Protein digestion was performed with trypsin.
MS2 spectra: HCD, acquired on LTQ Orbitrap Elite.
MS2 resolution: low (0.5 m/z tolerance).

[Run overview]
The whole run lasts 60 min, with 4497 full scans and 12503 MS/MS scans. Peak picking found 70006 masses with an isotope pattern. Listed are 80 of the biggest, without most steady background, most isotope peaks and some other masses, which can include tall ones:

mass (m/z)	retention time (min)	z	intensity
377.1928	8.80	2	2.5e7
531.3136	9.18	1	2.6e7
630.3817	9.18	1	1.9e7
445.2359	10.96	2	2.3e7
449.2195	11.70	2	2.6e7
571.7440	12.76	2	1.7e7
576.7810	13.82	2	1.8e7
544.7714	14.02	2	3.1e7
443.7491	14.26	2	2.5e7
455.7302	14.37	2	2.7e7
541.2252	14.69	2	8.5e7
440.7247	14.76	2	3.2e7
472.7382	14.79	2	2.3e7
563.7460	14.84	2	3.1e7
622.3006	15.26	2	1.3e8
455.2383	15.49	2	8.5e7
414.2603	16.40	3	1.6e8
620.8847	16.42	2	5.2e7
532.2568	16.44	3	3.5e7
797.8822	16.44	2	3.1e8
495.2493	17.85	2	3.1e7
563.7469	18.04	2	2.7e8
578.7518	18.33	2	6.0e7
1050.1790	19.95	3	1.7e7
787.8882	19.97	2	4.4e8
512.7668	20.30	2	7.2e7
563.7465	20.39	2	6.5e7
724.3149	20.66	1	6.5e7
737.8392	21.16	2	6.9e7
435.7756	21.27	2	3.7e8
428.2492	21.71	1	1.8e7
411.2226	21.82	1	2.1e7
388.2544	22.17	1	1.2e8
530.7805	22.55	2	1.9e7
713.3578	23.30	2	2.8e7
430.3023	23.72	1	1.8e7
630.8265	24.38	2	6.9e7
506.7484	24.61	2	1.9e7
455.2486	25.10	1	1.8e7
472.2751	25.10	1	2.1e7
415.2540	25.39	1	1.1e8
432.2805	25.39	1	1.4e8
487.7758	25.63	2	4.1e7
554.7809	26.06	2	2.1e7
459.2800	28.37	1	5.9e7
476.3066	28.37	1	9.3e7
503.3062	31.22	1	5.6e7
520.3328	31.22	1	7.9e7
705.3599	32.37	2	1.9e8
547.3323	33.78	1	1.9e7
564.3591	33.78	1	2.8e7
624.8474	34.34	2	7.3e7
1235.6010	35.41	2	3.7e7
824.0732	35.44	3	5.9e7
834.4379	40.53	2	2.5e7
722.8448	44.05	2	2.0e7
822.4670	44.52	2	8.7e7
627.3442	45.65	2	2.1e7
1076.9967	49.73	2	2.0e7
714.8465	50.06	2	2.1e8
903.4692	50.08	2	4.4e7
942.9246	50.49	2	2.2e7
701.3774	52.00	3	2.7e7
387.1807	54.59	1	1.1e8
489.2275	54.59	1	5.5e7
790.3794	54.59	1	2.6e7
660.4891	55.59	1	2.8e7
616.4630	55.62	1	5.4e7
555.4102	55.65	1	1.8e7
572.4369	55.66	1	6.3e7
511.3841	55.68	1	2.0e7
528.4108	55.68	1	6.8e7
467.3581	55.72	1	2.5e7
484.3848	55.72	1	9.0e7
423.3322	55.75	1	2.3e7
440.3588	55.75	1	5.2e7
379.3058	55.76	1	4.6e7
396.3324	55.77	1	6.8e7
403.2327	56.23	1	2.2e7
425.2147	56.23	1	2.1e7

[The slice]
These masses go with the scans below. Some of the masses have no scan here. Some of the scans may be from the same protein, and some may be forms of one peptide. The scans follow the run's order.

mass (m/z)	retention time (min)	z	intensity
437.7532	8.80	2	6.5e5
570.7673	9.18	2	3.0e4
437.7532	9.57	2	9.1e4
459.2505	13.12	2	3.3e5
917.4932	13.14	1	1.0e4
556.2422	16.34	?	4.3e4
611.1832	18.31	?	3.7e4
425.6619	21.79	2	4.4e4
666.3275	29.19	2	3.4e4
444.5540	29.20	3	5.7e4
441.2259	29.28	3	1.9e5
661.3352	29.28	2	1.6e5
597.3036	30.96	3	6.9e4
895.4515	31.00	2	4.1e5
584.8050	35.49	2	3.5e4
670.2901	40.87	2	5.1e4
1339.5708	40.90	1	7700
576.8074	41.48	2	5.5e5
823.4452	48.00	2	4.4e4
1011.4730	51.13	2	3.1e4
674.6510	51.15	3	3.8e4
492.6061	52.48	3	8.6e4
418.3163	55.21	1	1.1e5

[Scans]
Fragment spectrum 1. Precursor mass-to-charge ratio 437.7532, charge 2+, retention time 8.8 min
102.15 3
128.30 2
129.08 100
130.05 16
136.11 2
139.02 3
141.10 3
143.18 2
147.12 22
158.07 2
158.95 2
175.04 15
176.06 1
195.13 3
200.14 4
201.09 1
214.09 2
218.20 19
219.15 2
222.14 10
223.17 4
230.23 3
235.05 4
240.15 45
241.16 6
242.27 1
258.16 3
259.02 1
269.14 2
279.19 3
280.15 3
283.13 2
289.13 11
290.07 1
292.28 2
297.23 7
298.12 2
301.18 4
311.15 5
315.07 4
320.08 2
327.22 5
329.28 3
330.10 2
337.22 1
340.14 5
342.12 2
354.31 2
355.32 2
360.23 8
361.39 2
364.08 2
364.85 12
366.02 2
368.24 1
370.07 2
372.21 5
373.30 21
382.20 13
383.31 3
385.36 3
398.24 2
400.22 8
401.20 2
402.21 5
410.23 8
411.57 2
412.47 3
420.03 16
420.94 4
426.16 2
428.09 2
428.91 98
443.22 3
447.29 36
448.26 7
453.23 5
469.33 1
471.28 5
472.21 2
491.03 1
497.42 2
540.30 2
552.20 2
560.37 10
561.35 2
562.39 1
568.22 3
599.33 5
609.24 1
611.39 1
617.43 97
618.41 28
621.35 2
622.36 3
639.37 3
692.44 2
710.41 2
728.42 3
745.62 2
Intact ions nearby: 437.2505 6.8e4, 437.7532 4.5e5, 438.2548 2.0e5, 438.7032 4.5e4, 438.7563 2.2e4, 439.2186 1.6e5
Sequences that fit: {"EKGLSAAAK": 0.99}
Fragment matches: 102.15 = a_1 | 129.08 = y_1-H2O | 147.12 = y_1 | 200.14 = y_2-H2O | 218.20 = y_2 | 230.23 = a_2 | 240.15 = b_2-H2O | 258.16 = b_2 | 289.13 = y_3 | 297.23 = b_3-H2O | 360.23 = y_4 | 361.39 = y_4 13C | 373.30 = y_8++ | 410.23 = b_4-H2O | 428.91 = prec-H2O++ | 447.29 = y_5 | 448.26 = y_5 13C | 560.37 = y_6 | 561.35 = y_6 13C | 599.33 = y_7-H2O | 617.43 = y_7 | 618.41 = y_7 13C | 639.37 = b_7-H2O | 710.41 = b_8-H2O

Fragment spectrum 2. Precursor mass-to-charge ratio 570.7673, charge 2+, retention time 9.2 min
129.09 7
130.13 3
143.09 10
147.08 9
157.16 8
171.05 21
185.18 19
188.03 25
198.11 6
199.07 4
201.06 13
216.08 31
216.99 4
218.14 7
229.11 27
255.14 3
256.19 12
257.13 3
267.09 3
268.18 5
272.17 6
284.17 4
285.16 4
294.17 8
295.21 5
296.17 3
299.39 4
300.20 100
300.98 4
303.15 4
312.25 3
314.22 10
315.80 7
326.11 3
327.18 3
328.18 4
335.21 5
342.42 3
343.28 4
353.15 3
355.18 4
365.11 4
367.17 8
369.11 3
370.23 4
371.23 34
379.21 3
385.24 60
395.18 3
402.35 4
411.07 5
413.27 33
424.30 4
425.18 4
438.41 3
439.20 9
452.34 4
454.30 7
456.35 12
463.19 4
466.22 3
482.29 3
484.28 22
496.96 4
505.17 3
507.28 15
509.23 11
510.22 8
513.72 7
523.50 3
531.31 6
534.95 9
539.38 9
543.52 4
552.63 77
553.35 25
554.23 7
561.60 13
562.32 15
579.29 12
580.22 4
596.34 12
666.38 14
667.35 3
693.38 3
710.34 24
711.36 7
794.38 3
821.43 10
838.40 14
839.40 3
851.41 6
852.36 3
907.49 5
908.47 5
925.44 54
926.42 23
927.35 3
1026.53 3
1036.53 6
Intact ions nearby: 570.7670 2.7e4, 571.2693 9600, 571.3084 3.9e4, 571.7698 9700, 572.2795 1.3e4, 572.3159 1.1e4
Sequences that fit: {"NTSQNSGSAFK": 0.99}
Fragment matches: 129.09 = y_1-H2O | 147.08 = y_1 | 188.03 = a_2 | 198.11 = b_2-H2O | 216.08 = b_2 | 294.17 = y_2 | 303.15 = b_3 | 413.27 = b_4-H2O | 452.34 = y_4 | 509.23 = y_5 | 561.60 = prec-H2O++ | 579.29 = y_6-NH3 | 580.22 = y_6-NH3 13C | 596.34 = y_6 | 710.34 = y_7 | 711.36 = y_7 13C | 821.43 = y_8-NH3 | 838.40 = y_8 | 839.40 = y_8 13C | 907.49 = y_9-H2O | 925.44 = y_9 | 926.42 = y_9 13C | 1026.53 = y_10

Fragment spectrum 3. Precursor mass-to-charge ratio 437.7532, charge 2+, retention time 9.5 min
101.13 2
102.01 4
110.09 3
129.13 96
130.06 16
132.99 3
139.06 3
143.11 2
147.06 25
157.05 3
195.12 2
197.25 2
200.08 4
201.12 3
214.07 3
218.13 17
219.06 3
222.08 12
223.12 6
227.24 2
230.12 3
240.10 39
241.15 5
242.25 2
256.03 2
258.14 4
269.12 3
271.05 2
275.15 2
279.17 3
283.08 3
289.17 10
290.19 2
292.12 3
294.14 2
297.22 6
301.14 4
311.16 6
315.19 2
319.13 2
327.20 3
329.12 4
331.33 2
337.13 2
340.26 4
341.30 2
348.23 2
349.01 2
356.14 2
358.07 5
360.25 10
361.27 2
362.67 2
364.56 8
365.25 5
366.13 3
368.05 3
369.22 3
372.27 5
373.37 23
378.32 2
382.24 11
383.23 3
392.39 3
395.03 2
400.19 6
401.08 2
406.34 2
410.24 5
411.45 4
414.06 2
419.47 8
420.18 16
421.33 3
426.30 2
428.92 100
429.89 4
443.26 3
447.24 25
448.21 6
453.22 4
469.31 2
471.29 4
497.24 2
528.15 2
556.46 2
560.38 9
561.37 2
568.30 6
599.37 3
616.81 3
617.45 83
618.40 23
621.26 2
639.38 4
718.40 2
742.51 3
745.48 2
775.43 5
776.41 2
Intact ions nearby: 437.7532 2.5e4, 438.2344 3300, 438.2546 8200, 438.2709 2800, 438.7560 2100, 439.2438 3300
Same precursor as scan 1. Shared peaks include scan 1's y_1, y_2, y_3, y_4, y_5, y_6, y_7 and y_8++.
Sequences that fit: {"EKGLSAAAK": 0.99}
Fragment matches: 102.01 = a_1 | 129.13 = y_1-H2O | 147.06 = y_1 | 200.08 = y_2-H2O | 218.13 = y_2 | 230.12 = a_2 | 240.10 = b_2-H2O | 258.14 = b_2 | 289.17 = y_3 | 297.22 = b_3-H2O | 315.19 = b_3 | 360.25 = y_4 | 361.27 = y_4 13C | 373.37 = y_8++ | 410.24 = b_4-H2O | 428.92 = prec-H2O++ | 447.24 = y_5 | 448.21 = y_5 13C | 560.38 = y_6 | 561.37 = y_6 13C | 568.30 = b_6-H2O | 599.37 = y_7-H2O | 617.45 = y_7 | 618.40 = y_7 13C | 639.38 = b_7-H2O

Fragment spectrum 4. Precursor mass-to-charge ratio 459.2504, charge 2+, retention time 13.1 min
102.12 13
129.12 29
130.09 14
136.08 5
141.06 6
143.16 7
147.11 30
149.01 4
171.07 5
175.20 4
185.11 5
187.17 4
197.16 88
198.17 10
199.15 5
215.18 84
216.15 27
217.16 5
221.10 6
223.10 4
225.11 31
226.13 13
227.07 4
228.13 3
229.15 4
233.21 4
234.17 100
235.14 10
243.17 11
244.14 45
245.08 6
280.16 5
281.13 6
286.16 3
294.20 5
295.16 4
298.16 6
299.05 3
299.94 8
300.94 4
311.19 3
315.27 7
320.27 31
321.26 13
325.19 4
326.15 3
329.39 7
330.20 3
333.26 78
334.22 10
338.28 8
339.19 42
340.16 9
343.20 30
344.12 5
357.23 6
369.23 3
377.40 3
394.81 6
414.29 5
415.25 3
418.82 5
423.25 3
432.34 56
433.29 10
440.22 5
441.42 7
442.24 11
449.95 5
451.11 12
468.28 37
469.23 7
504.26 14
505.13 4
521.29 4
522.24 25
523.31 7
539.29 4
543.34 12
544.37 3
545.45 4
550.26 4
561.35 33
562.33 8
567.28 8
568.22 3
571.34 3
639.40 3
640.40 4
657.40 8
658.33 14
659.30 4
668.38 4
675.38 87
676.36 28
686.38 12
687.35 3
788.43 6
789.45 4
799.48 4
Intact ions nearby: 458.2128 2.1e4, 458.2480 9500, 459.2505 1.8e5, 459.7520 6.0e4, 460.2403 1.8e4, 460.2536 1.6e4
Sequences that fit: {"ELNEVVSK": 0.99}
Fragment matches: 102.12 = a_1 | 129.12 = y_1-H2O | 147.11 = y_1 | 215.18 = a_2 | 225.11 = b_2-H2O | 234.17 = y_2 | 243.17 = b_2 | 315.27 = y_3-H2O | 333.26 = y_3 | 339.19 = b_3-H2O | 357.23 = b_3 | 414.29 = y_4-H2O | 432.34 = y_4 | 433.29 = y_4 13C | 468.28 = b_4-H2O | 543.34 = y_5-H2O | 561.35 = y_5 | 562.33 = y_5 13C | 567.28 = b_5-H2O | 657.40 = y_6-H2O | 658.33 = y_6-NH3 | 659.30 = y_6-NH3 13C | 675.38 = y_6 | 676.36 = y_6 13C | 788.43 = y_7

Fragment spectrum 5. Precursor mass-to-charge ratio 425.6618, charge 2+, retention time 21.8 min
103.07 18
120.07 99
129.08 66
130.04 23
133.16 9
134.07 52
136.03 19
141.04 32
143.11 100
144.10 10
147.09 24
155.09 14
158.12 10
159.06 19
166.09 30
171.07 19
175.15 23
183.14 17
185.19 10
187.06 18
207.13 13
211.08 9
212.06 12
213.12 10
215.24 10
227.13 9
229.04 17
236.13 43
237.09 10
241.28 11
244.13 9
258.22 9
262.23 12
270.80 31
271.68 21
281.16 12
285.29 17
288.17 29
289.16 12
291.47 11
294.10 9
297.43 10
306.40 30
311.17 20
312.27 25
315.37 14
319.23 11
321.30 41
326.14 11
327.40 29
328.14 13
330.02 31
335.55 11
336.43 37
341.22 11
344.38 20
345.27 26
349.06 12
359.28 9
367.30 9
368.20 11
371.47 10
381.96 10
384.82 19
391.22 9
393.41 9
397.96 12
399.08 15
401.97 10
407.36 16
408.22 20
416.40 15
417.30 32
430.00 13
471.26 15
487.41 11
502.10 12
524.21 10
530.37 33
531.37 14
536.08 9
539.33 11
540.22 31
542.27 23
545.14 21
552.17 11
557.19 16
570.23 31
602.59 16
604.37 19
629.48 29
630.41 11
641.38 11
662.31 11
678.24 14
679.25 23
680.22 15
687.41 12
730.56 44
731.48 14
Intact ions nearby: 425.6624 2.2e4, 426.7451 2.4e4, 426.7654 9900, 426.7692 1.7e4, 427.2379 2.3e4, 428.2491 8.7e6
Sequences that fit: no peptide assigned

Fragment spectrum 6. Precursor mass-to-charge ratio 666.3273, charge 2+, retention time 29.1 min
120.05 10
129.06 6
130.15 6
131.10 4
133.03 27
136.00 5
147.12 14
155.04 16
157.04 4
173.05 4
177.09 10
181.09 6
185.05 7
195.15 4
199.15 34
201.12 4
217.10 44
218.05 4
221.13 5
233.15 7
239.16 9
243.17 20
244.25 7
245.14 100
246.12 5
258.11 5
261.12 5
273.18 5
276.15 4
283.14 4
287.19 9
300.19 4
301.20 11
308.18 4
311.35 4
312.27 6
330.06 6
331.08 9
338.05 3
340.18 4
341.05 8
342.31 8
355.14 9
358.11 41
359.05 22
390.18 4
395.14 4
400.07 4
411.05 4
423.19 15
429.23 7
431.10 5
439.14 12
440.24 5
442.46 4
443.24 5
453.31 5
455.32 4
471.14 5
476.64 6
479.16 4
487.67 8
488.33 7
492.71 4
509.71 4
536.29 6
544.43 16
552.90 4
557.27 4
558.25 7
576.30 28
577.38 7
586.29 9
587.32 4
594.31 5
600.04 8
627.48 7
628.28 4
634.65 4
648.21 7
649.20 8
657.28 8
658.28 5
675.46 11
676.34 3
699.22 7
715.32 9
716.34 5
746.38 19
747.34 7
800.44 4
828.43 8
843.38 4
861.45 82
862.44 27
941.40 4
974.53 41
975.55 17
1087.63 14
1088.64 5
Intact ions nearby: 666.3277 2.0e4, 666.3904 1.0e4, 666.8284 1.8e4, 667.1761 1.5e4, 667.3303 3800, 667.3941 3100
Sequences that fit: {"DELIDAVHYEK": 0.99}
Fragment matches: 147.12 = y_1 | 217.10 = a_2 | 245.14 = b_2 | 276.15 = y_2 | 340.18 = b_3-H2O | 358.11 = b_3 | 439.14 = y_3 | 440.24 = y_3 13C | 443.24 = a_4 | 453.31 = b_4-H2O | 544.43 = y_9++ | 576.30 = y_4 | 577.38 = y_4 13C | 586.29 = b_5 | 587.32 = b_5 13C | 675.46 = y_5 | 676.34 = y_5 13C | 746.38 = y_6 | 747.34 = y_6 13C | 843.38 = y_7-H2O | 861.45 = y_7 | 862.44 = y_7 13C | 974.53 = y_8 | 975.55 = y_8 13C | 1087.63 = y_9 | 1088.64 = y_9 13C

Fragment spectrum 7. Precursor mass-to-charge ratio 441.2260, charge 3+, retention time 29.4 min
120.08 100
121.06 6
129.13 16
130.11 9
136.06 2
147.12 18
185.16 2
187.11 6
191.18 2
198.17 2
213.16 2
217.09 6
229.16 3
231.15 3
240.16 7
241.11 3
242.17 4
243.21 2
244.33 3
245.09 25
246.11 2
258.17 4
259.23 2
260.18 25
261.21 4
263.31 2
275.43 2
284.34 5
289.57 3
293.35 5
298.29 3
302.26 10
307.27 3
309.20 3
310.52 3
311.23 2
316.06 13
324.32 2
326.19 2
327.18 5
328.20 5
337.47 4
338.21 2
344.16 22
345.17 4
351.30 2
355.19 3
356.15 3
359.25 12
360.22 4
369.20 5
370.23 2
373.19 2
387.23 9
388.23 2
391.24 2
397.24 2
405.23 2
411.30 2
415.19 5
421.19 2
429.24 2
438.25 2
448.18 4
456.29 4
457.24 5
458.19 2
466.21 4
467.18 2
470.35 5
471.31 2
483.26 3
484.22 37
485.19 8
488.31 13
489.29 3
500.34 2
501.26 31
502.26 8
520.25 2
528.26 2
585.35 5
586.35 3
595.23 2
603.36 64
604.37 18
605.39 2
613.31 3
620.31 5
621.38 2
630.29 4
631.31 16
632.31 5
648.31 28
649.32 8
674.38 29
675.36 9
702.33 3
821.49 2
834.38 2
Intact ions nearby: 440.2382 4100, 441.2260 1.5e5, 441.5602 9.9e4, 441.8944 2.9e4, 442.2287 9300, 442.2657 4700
Sequences that fit: {"KEENFADEVLK": 0.99}
Fragment matches: 120.08 = immonium F | 129.13 = y_1-H2O | 147.12 = y_1 | 240.16 = b_2-H2O | 258.17 = b_2 | 260.18 = y_2 | 302.26 = y_5++ | 359.25 = y_3 | 369.20 = b_3-H2O | 387.23 = b_3 | 388.23 = b_3 13C | 483.26 = b_4-H2O | 484.22 = b_4-NH3 | 485.19 = b_4-NH3 13C | 488.31 = y_4 | 489.29 = y_4 13C | 501.26 = b_4 | 502.26 = b_4 13C | 603.36 = y_5 | 604.37 = y_5 13C | 631.31 = b_5-NH3 | 632.31 = b_5-NH3 13C | 648.31 = b_5 | 649.32 = b_5 13C | 674.38 = y_6 | 675.36 = y_6 13C | 821.49 = y_7 | 834.38 = b_7

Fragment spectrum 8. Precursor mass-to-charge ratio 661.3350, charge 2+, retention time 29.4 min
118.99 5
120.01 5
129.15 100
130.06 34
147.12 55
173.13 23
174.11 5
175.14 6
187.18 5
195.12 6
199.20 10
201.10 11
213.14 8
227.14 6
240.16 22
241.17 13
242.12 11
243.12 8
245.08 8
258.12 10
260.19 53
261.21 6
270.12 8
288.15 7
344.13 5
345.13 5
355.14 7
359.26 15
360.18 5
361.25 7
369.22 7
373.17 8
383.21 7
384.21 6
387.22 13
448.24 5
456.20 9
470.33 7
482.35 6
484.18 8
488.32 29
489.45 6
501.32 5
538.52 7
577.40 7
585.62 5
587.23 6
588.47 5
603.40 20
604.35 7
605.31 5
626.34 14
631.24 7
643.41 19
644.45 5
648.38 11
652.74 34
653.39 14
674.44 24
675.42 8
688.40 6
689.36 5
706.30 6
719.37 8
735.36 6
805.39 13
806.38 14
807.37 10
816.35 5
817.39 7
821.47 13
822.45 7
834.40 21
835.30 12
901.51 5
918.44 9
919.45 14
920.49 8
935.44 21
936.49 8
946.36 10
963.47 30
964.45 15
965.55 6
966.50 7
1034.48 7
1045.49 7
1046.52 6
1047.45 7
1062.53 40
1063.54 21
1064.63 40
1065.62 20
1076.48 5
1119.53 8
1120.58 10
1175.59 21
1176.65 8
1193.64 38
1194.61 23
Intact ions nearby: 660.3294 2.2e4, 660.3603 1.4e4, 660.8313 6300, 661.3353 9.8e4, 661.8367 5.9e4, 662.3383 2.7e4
Same neutral mass as scan 7, at another charge and at about the same time. Recurring here: that scan's b_5, b_7, y_1, y_2, y_4, y_5, y_6 and y_7.
Sequences that fit: {"KEENFADEVLK": 0.99}
Fragment matches: 129.15 = y_1-H2O | 147.12 = y_1 | 240.16 = b_2-H2O | 258.12 = b_2 | 260.19 = y_2 | 359.26 = y_3 or a_3 | 369.22 = b_3-H2O | 387.22 = b_3 | 470.33 = y_4-H2O | 484.18 = b_4-NH3 | 488.32 = y_4 | 489.45 = y_4 13C | 501.32 = b_4 | 603.40 = y_5 | 604.35 = y_5 13C | 631.24 = b_5-NH3 | 648.38 = b_5 | 652.74 = prec-H2O++ | 674.44 = y_6 | 675.42 = y_6 13C | 719.37 = b_6 | 806.38 = a_7 | 816.35 = b_7-H2O | 817.39 = b_7-NH3 | 821.47 = y_7 | 822.45 = y_7 13C | 834.40 = b_7 | 835.30 = b_7 13C | 918.44 = y_8-NH3 | 935.44 = y_8 | 936.49 = y_8 13C | 946.36 = b_8-NH3 | 963.47 = b_8 | 964.45 = b_8 13C | 1034.48 = a_9 | 1045.49 = b_9-NH3 | 1047.45 = y_9-NH3 | 1062.53 = b_9 | 1063.54 = b_9 13C | 1064.63 = y_9 | 1065.62 = y_9 13C | 1175.59 = b_10 | 1176.65 = b_10 13C | 1193.64 = y_10 | 1194.61 = y_10 13C

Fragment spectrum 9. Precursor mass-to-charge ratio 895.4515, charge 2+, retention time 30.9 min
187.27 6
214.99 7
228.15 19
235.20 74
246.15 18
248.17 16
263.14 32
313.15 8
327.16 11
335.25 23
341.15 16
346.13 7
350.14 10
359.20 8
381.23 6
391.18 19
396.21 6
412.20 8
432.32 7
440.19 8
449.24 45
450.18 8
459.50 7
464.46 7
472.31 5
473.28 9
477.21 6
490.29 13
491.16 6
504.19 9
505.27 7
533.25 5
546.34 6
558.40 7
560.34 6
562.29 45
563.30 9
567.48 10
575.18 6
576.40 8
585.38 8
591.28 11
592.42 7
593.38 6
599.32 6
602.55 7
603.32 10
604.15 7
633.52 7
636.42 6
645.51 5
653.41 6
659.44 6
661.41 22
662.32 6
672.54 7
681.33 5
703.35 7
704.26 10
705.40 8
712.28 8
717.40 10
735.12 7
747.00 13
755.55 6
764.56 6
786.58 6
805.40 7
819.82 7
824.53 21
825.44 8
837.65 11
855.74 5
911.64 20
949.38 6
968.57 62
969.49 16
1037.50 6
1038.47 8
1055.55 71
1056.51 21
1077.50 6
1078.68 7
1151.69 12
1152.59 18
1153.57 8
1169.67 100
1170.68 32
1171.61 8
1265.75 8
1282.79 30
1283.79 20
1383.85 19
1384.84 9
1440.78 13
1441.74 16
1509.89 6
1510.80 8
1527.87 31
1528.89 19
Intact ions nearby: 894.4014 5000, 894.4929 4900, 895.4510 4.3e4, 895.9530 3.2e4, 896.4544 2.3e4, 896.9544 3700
Sequences that fit: {"VYSGTLNSGSYVLNSTK": 0.99}
Fragment matches: 235.20 = a_2 | 248.17 = y_2 | 263.14 = b_2 | 335.25 = y_3 | 350.14 = b_3 | 432.32 = y_4-NH3 | 449.24 = y_4 | 450.18 = y_4 13C | 490.29 = b_5-H2O | 562.29 = y_5 | 563.30 = y_5 13C | 585.38 = y_11++ | 603.32 = b_6-H2O | 661.41 = y_6 | 662.32 = y_6 13C | 717.40 = b_7-H2O | 764.56 = y_15++ | 805.40 = b_8-NH3 | 824.53 = y_7 | 825.44 = y_7 13C | 911.64 = y_8 | 949.38 = b_10-NH3 | 968.57 = y_9 | 969.49 = y_9 13C | 1037.50 = y_10-H2O | 1038.47 = y_10-NH3 | 1055.55 = y_10 | 1056.51 = y_10 13C | 1151.69 = y_11-H2O | 1152.59 = y_11-NH3 | 1153.57 = y_11-NH3 13C | 1169.67 = y_11 | 1170.68 = y_11 13C | 1265.75 = y_12-NH3 | 1282.79 = y_12 | 1283.79 = y_12 13C | 1383.85 = y_13 | 1384.84 = y_13 13C | 1440.78 = y_14 | 1509.89 = y_15-H2O | 1510.80 = y_15-NH3 | 1527.87 = y_15 | 1528.89 = y_15 13C

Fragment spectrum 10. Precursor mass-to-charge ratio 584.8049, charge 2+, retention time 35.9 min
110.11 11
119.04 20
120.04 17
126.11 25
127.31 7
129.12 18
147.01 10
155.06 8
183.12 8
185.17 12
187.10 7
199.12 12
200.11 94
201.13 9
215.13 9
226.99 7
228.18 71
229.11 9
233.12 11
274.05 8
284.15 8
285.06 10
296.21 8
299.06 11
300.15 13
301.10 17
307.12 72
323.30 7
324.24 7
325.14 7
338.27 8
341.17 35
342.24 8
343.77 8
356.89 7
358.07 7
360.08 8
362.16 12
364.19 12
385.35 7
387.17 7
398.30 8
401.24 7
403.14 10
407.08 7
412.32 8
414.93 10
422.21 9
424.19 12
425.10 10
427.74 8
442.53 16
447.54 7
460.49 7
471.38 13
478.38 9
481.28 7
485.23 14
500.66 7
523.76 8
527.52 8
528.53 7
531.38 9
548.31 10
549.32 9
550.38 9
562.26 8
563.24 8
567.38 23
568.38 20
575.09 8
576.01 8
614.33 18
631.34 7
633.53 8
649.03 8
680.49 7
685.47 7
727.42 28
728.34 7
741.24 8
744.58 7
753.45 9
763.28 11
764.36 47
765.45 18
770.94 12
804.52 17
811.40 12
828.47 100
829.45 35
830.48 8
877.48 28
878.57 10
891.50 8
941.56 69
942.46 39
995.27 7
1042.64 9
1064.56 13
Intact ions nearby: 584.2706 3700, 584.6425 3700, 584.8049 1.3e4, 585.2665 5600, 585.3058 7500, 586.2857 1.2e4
Sequences that fit: {"NLITLEM(ox)YR": 0.99}
Fragment matches: 200.11 = a_2 | 228.18 = b_2 | 323.30 = b_3-H2O | 324.24 = b_3-NH3 | 338.27 = y_2 | 341.17 = b_3 | 414.93 = y_6++ | 471.38 = y_7++ | 485.23 = y_3 | 576.01 = prec-H2O++ | 614.33 = y_4 | 727.42 = y_5 | 728.34 = y_5 13C | 811.40 = y_6-NH3 | 828.47 = y_6 | 829.45 = y_6 13C | 941.56 = y_7 | 942.46 = y_7 13C

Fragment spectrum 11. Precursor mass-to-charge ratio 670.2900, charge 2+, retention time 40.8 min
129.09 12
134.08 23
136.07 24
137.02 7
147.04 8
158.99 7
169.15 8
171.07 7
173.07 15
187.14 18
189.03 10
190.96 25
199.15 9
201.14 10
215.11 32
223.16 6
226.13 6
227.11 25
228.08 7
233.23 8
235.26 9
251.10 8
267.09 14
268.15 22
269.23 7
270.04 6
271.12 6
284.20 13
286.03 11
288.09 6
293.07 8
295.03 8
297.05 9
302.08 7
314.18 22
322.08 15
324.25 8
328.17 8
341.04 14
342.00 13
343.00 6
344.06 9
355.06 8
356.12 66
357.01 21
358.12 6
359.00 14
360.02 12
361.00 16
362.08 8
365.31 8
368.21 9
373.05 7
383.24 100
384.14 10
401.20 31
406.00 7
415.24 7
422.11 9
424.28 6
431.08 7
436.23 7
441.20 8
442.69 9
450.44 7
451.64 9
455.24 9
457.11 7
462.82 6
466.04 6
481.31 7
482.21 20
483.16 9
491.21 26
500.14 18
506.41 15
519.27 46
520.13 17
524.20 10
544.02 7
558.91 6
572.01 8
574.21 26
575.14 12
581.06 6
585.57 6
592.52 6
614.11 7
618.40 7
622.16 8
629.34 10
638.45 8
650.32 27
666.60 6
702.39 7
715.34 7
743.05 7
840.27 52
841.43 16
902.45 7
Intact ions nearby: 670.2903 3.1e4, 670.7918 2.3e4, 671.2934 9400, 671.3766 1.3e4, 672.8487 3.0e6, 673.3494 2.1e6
Sequences that fit: {"VDVSVPEEYMGD": 0.99}
Fragment matches: 134.08 = y_1 | 136.07 = immonium Y | 173.07 = y_2-H2O | 187.14 = a_2 | 190.96 = y_2 | 215.11 = b_2 | 314.18 = b_3 | 322.08 = y_3 | 383.24 = b_4-H2O | 384.14 = b_4-H2O 13C | 401.20 = b_4 | 482.21 = b_5-H2O | 500.14 = b_5 | 614.11 = y_5 | 840.27 = y_7 | 841.43 = y_7 13C

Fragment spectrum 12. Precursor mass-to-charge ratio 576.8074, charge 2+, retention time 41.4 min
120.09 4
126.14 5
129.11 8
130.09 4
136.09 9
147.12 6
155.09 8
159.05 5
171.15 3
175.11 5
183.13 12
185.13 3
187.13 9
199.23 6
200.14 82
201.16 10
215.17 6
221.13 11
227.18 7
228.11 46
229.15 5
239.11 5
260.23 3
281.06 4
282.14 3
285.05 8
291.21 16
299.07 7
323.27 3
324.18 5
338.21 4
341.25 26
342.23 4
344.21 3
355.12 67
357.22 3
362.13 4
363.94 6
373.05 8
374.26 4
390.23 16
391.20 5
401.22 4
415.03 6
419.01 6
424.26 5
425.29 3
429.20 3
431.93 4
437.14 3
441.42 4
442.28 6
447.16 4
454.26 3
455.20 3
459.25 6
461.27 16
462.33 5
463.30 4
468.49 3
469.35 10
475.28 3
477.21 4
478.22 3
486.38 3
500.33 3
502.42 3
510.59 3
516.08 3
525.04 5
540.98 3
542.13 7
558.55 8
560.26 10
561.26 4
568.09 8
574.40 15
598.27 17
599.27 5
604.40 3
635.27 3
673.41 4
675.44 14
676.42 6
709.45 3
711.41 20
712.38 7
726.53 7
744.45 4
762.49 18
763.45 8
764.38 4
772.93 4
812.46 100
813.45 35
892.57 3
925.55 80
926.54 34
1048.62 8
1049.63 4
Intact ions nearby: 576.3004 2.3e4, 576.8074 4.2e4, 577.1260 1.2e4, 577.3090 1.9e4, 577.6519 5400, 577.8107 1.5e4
Relative to scan 10, the neutral mass is about 15.99 Da lighter. Recurring here: scan 10's b_2, b_3 and y_2. Moved by the same mass: scan 10's y_3 to 469.35, y_4 to 598.27, y_5 to 711.41, y_6 to 812.46, y_7 to 925.55.
Sequences that fit: {"NLITLEMYR": 0.99}
Fragment matches: 136.09 = immonium Y | 175.11 = y_1 | 200.14 = a_2 | 228.11 = b_2 | 323.27 = b_3-H2O | 324.18 = b_3-NH3 | 338.21 = y_2 | 341.25 = b_3 | 424.26 = b_4-H2O | 442.28 = b_4 | 469.35 = y_3 | 598.27 = y_4 | 599.27 = y_4 13C | 711.41 = y_5 | 712.38 = y_5 13C | 812.46 = y_6 | 813.45 = y_6 13C | 925.55 = y_7 | 926.54 = y_7 13C

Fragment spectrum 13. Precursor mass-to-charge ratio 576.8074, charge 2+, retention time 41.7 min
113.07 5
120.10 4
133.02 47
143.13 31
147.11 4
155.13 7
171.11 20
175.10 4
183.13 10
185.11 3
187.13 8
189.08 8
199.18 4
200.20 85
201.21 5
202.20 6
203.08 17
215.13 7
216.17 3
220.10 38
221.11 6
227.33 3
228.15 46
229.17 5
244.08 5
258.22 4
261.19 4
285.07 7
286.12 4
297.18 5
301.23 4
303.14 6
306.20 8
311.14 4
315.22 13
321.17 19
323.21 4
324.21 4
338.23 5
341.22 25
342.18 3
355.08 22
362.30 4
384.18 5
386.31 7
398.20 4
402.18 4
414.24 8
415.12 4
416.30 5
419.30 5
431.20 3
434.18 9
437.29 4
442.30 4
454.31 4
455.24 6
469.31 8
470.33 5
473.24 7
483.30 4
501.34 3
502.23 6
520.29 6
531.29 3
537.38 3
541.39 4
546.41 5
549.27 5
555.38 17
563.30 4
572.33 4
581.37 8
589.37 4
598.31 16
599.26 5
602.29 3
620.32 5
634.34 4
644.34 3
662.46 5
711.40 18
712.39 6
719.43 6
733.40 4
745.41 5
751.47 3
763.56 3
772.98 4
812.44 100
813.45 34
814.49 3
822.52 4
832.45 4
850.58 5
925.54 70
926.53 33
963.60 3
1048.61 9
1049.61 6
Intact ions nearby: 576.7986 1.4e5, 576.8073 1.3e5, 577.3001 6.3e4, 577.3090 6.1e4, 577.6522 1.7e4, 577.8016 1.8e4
The same precursor as scan 12 and at about the same time. The peaks in common include scan 12's b_4, y_1, y_2, y_3, y_4, y_5, y_6 and y_7.
Sequences that fit: {"NLITLEMYR": 0.99}
Fragment matches: 175.10 = y_1 | 200.20 = a_2 | 228.15 = b_2 | 321.17 = y_2-NH3 | 323.21 = b_3-H2O | 324.21 = b_3-NH3 | 338.23 = y_2 | 341.22 = b_3 | 442.30 = b_4 | 469.31 = y_3 | 537.38 = b_5-H2O | 555.38 = b_5 | 581.37 = y_4-NH3 | 598.31 = y_4 | 599.26 = y_4 13C | 711.40 = y_5 | 712.39 = y_5 13C | 812.44 = y_6 | 813.45 = y_6 13C | 925.54 = y_7 | 926.53 = y_7 13C

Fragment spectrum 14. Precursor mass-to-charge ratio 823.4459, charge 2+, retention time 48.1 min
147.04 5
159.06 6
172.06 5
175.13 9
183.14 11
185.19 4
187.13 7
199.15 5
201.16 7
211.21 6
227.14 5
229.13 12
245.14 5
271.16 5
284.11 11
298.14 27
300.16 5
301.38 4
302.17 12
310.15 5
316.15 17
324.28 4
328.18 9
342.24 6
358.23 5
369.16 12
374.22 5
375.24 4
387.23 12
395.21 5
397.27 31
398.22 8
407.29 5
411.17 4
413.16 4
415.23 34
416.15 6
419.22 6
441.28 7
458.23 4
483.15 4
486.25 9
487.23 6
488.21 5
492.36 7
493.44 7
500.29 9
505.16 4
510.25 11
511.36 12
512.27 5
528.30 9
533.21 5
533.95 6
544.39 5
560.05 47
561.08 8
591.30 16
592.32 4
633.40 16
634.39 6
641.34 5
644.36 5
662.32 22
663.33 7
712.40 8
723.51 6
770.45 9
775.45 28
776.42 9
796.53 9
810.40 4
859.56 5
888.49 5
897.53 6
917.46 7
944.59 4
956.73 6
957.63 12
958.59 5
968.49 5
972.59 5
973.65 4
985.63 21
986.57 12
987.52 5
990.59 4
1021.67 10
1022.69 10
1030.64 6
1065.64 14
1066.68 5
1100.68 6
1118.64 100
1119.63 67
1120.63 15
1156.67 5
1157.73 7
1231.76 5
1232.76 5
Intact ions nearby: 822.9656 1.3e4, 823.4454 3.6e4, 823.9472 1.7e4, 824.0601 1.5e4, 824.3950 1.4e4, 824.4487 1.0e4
Sequences that fit: {"IDSVIPPQYPEFLK": 0.99}
Fragment matches: 147.04 = y_1 | 201.16 = a_2 | 211.21 = b_2-H2O | 229.13 = b_2 | 298.14 = b_3-H2O | 316.15 = b_3 | 387.23 = a_4 | 397.27 = b_4-H2O | 407.29 = y_3 | 415.23 = b_4 | 416.15 = b_4 13C | 500.29 = a_5 | 510.25 = b_5-H2O | 511.36 = y_8++ | 528.30 = b_5 | 560.05 = y_9++ | 633.40 = y_5 | 634.39 = y_5 13C | 796.53 = y_6 | 1021.67 = y_8 | 1100.68 = y_9-H2O | 1118.64 = y_9 | 1119.63 = y_9 13C | 1231.76 = y_10

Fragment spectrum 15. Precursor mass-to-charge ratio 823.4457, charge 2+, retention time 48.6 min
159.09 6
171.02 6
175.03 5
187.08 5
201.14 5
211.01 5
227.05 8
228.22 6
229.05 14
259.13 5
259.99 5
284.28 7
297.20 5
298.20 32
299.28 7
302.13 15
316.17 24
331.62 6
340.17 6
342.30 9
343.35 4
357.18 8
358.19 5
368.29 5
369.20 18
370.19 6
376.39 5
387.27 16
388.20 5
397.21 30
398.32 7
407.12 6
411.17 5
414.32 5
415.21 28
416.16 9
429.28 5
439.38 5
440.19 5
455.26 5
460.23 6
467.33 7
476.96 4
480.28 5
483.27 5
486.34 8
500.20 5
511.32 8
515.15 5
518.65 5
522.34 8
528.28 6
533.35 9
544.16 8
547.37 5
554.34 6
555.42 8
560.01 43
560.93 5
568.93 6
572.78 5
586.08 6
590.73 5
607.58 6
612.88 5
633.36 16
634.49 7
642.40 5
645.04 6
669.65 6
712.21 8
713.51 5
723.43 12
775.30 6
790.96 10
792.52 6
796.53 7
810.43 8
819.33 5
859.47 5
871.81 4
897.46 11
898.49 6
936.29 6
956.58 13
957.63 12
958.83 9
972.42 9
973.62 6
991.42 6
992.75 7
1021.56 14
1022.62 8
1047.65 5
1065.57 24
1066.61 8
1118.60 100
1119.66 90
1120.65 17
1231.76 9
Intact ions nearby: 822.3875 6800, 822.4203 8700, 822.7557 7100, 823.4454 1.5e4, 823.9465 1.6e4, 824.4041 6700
Same precursor as scan 14. Shared peaks include that scan's b_4, b_5, y_5, y_6, y_8, y_9, y_9++ and y_10.
Sequences that fit: {"IDSVIPPQYPEFLK": 0.99}
Fragment matches: 201.14 = a_2 | 229.05 = b_2 | 298.20 = b_3-H2O | 316.17 = b_3 | 387.27 = a_4 | 397.21 = b_4-H2O | 398.32 = b_4-H2O 13C | 415.21 = b_4 | 416.16 = b_4 13C | 528.28 = b_5 | 560.01 = y_9++ | 633.36 = y_5 | 634.49 = y_5 13C | 796.53 = y_6 | 1021.56 = y_8 | 1022.62 = y_8 13C | 1118.60 = y_9 | 1231.76 = y_10

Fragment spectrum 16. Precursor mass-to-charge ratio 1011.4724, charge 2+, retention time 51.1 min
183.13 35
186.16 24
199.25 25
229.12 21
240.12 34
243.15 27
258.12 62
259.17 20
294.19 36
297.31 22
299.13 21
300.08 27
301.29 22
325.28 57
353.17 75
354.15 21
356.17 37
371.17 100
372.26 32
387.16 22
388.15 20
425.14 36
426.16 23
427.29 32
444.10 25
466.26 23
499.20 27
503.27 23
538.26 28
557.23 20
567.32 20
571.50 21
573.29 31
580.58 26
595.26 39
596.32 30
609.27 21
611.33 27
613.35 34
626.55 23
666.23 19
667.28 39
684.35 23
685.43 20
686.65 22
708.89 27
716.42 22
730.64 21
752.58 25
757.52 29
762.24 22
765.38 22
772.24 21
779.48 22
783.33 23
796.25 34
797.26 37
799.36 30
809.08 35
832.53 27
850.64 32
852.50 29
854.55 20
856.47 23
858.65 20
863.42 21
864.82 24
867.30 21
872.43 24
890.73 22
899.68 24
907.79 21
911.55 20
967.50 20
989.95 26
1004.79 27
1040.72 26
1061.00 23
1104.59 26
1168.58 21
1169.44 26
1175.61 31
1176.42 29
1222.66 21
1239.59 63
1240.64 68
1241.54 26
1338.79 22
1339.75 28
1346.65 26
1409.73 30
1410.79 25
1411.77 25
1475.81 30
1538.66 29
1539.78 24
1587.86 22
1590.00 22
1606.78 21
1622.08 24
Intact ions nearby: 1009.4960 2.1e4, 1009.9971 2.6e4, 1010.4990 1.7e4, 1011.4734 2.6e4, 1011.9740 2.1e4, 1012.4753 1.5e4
Sequences that fit: {"EQLLEAVAEQDEELMM(ox)K": 0.95}
Fragment matches: 240.12 = b_2-H2O | 258.12 = b_2 | 294.19 = y_2 | 353.17 = b_3-H2O | 371.17 = b_3 | 372.26 = b_3 13C | 425.14 = y_3 | 466.26 = b_4-H2O | 538.26 = y_4 | 595.26 = b_5-H2O | 613.35 = b_5 | 667.28 = y_5 | 684.35 = b_6 | 765.38 = b_7-H2O | 783.33 = b_7 | 796.25 = y_6 | 854.55 = b_8 | 1168.58 = y_9 | 1239.59 = y_10 | 1409.73 = y_12 | 1410.79 = y_12 13C | 1538.66 = y_13 | 1539.78 = y_13 13C

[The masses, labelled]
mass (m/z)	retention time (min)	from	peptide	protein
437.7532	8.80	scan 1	EKGLSAAAK	tsf
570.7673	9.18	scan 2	NTSQNSGSAFK	ATP-dependent DNA helicase (B8I5U1)
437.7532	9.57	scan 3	EKGLSAAAK	tsf
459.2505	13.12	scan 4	ELNEVVSK	Carboxyl-terminal protease (B8I597)
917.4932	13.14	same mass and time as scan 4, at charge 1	ELNEVVSK	Carboxyl-terminal protease (B8I597)
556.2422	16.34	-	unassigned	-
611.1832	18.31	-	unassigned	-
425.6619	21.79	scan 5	unassigned	-
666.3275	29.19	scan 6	DELIDAVHYEK	ATP-dependent DNA helicase (B8I5U1)
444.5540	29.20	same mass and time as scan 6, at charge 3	DELIDAVHYEK	ATP-dependent DNA helicase (B8I5U1)
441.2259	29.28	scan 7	KEENFADEVLK	tsf
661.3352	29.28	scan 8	KEENFADEVLK	tsf
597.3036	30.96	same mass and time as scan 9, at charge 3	VYSGTLNSGSYVLNSTK	fusA
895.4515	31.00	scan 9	VYSGTLNSGSYVLNSTK	fusA
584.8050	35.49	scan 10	NLITLEM(ox)YR	Carboxyl-terminal protease (B8I597)
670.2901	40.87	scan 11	VDVSVPEEYMGD	fusA
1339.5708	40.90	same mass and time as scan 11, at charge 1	VDVSVPEEYMGD	fusA
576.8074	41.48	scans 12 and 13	NLITLEMYR	Carboxyl-terminal protease (B8I597)
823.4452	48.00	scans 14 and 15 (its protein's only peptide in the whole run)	IDSVIPPQYPEFLK	Acyl-ACP thioesterase (B8I625) (rests on one peptide)
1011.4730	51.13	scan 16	EQLLEAVAEQDEELMM(ox)K	fusA
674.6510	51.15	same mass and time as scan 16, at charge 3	EQLLEAVAEQDEELMM(ox)K	fusA
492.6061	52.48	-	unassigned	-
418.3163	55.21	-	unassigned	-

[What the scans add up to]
- Scans 1, 3, 7 and 8: 2 peptides of Elongation factor Ts (tsf, B8I6D3). These scans cover residues 41-49 and 201-211 of its 215 residues.
- Scans 2 and 6: 2 peptides of ATP-dependent DNA helicase (Ccel_0373, B8I5U1). These scans cover residues 148-158 and 650-660 of its 785 residues.
- Scans 4, 10, 12 and 13: 2 peptides of Carboxyl-terminal protease (Ccel_0290, B8I597). These scans cover residues 141-148 and 168-176 of its 488 residues.
- Scans 9, 11 and 16: 3 peptides of Elongation factor G (fusA, B8I5N7). These scans cover residues 212-228, 329-345 and 606-617 of its 693 residues.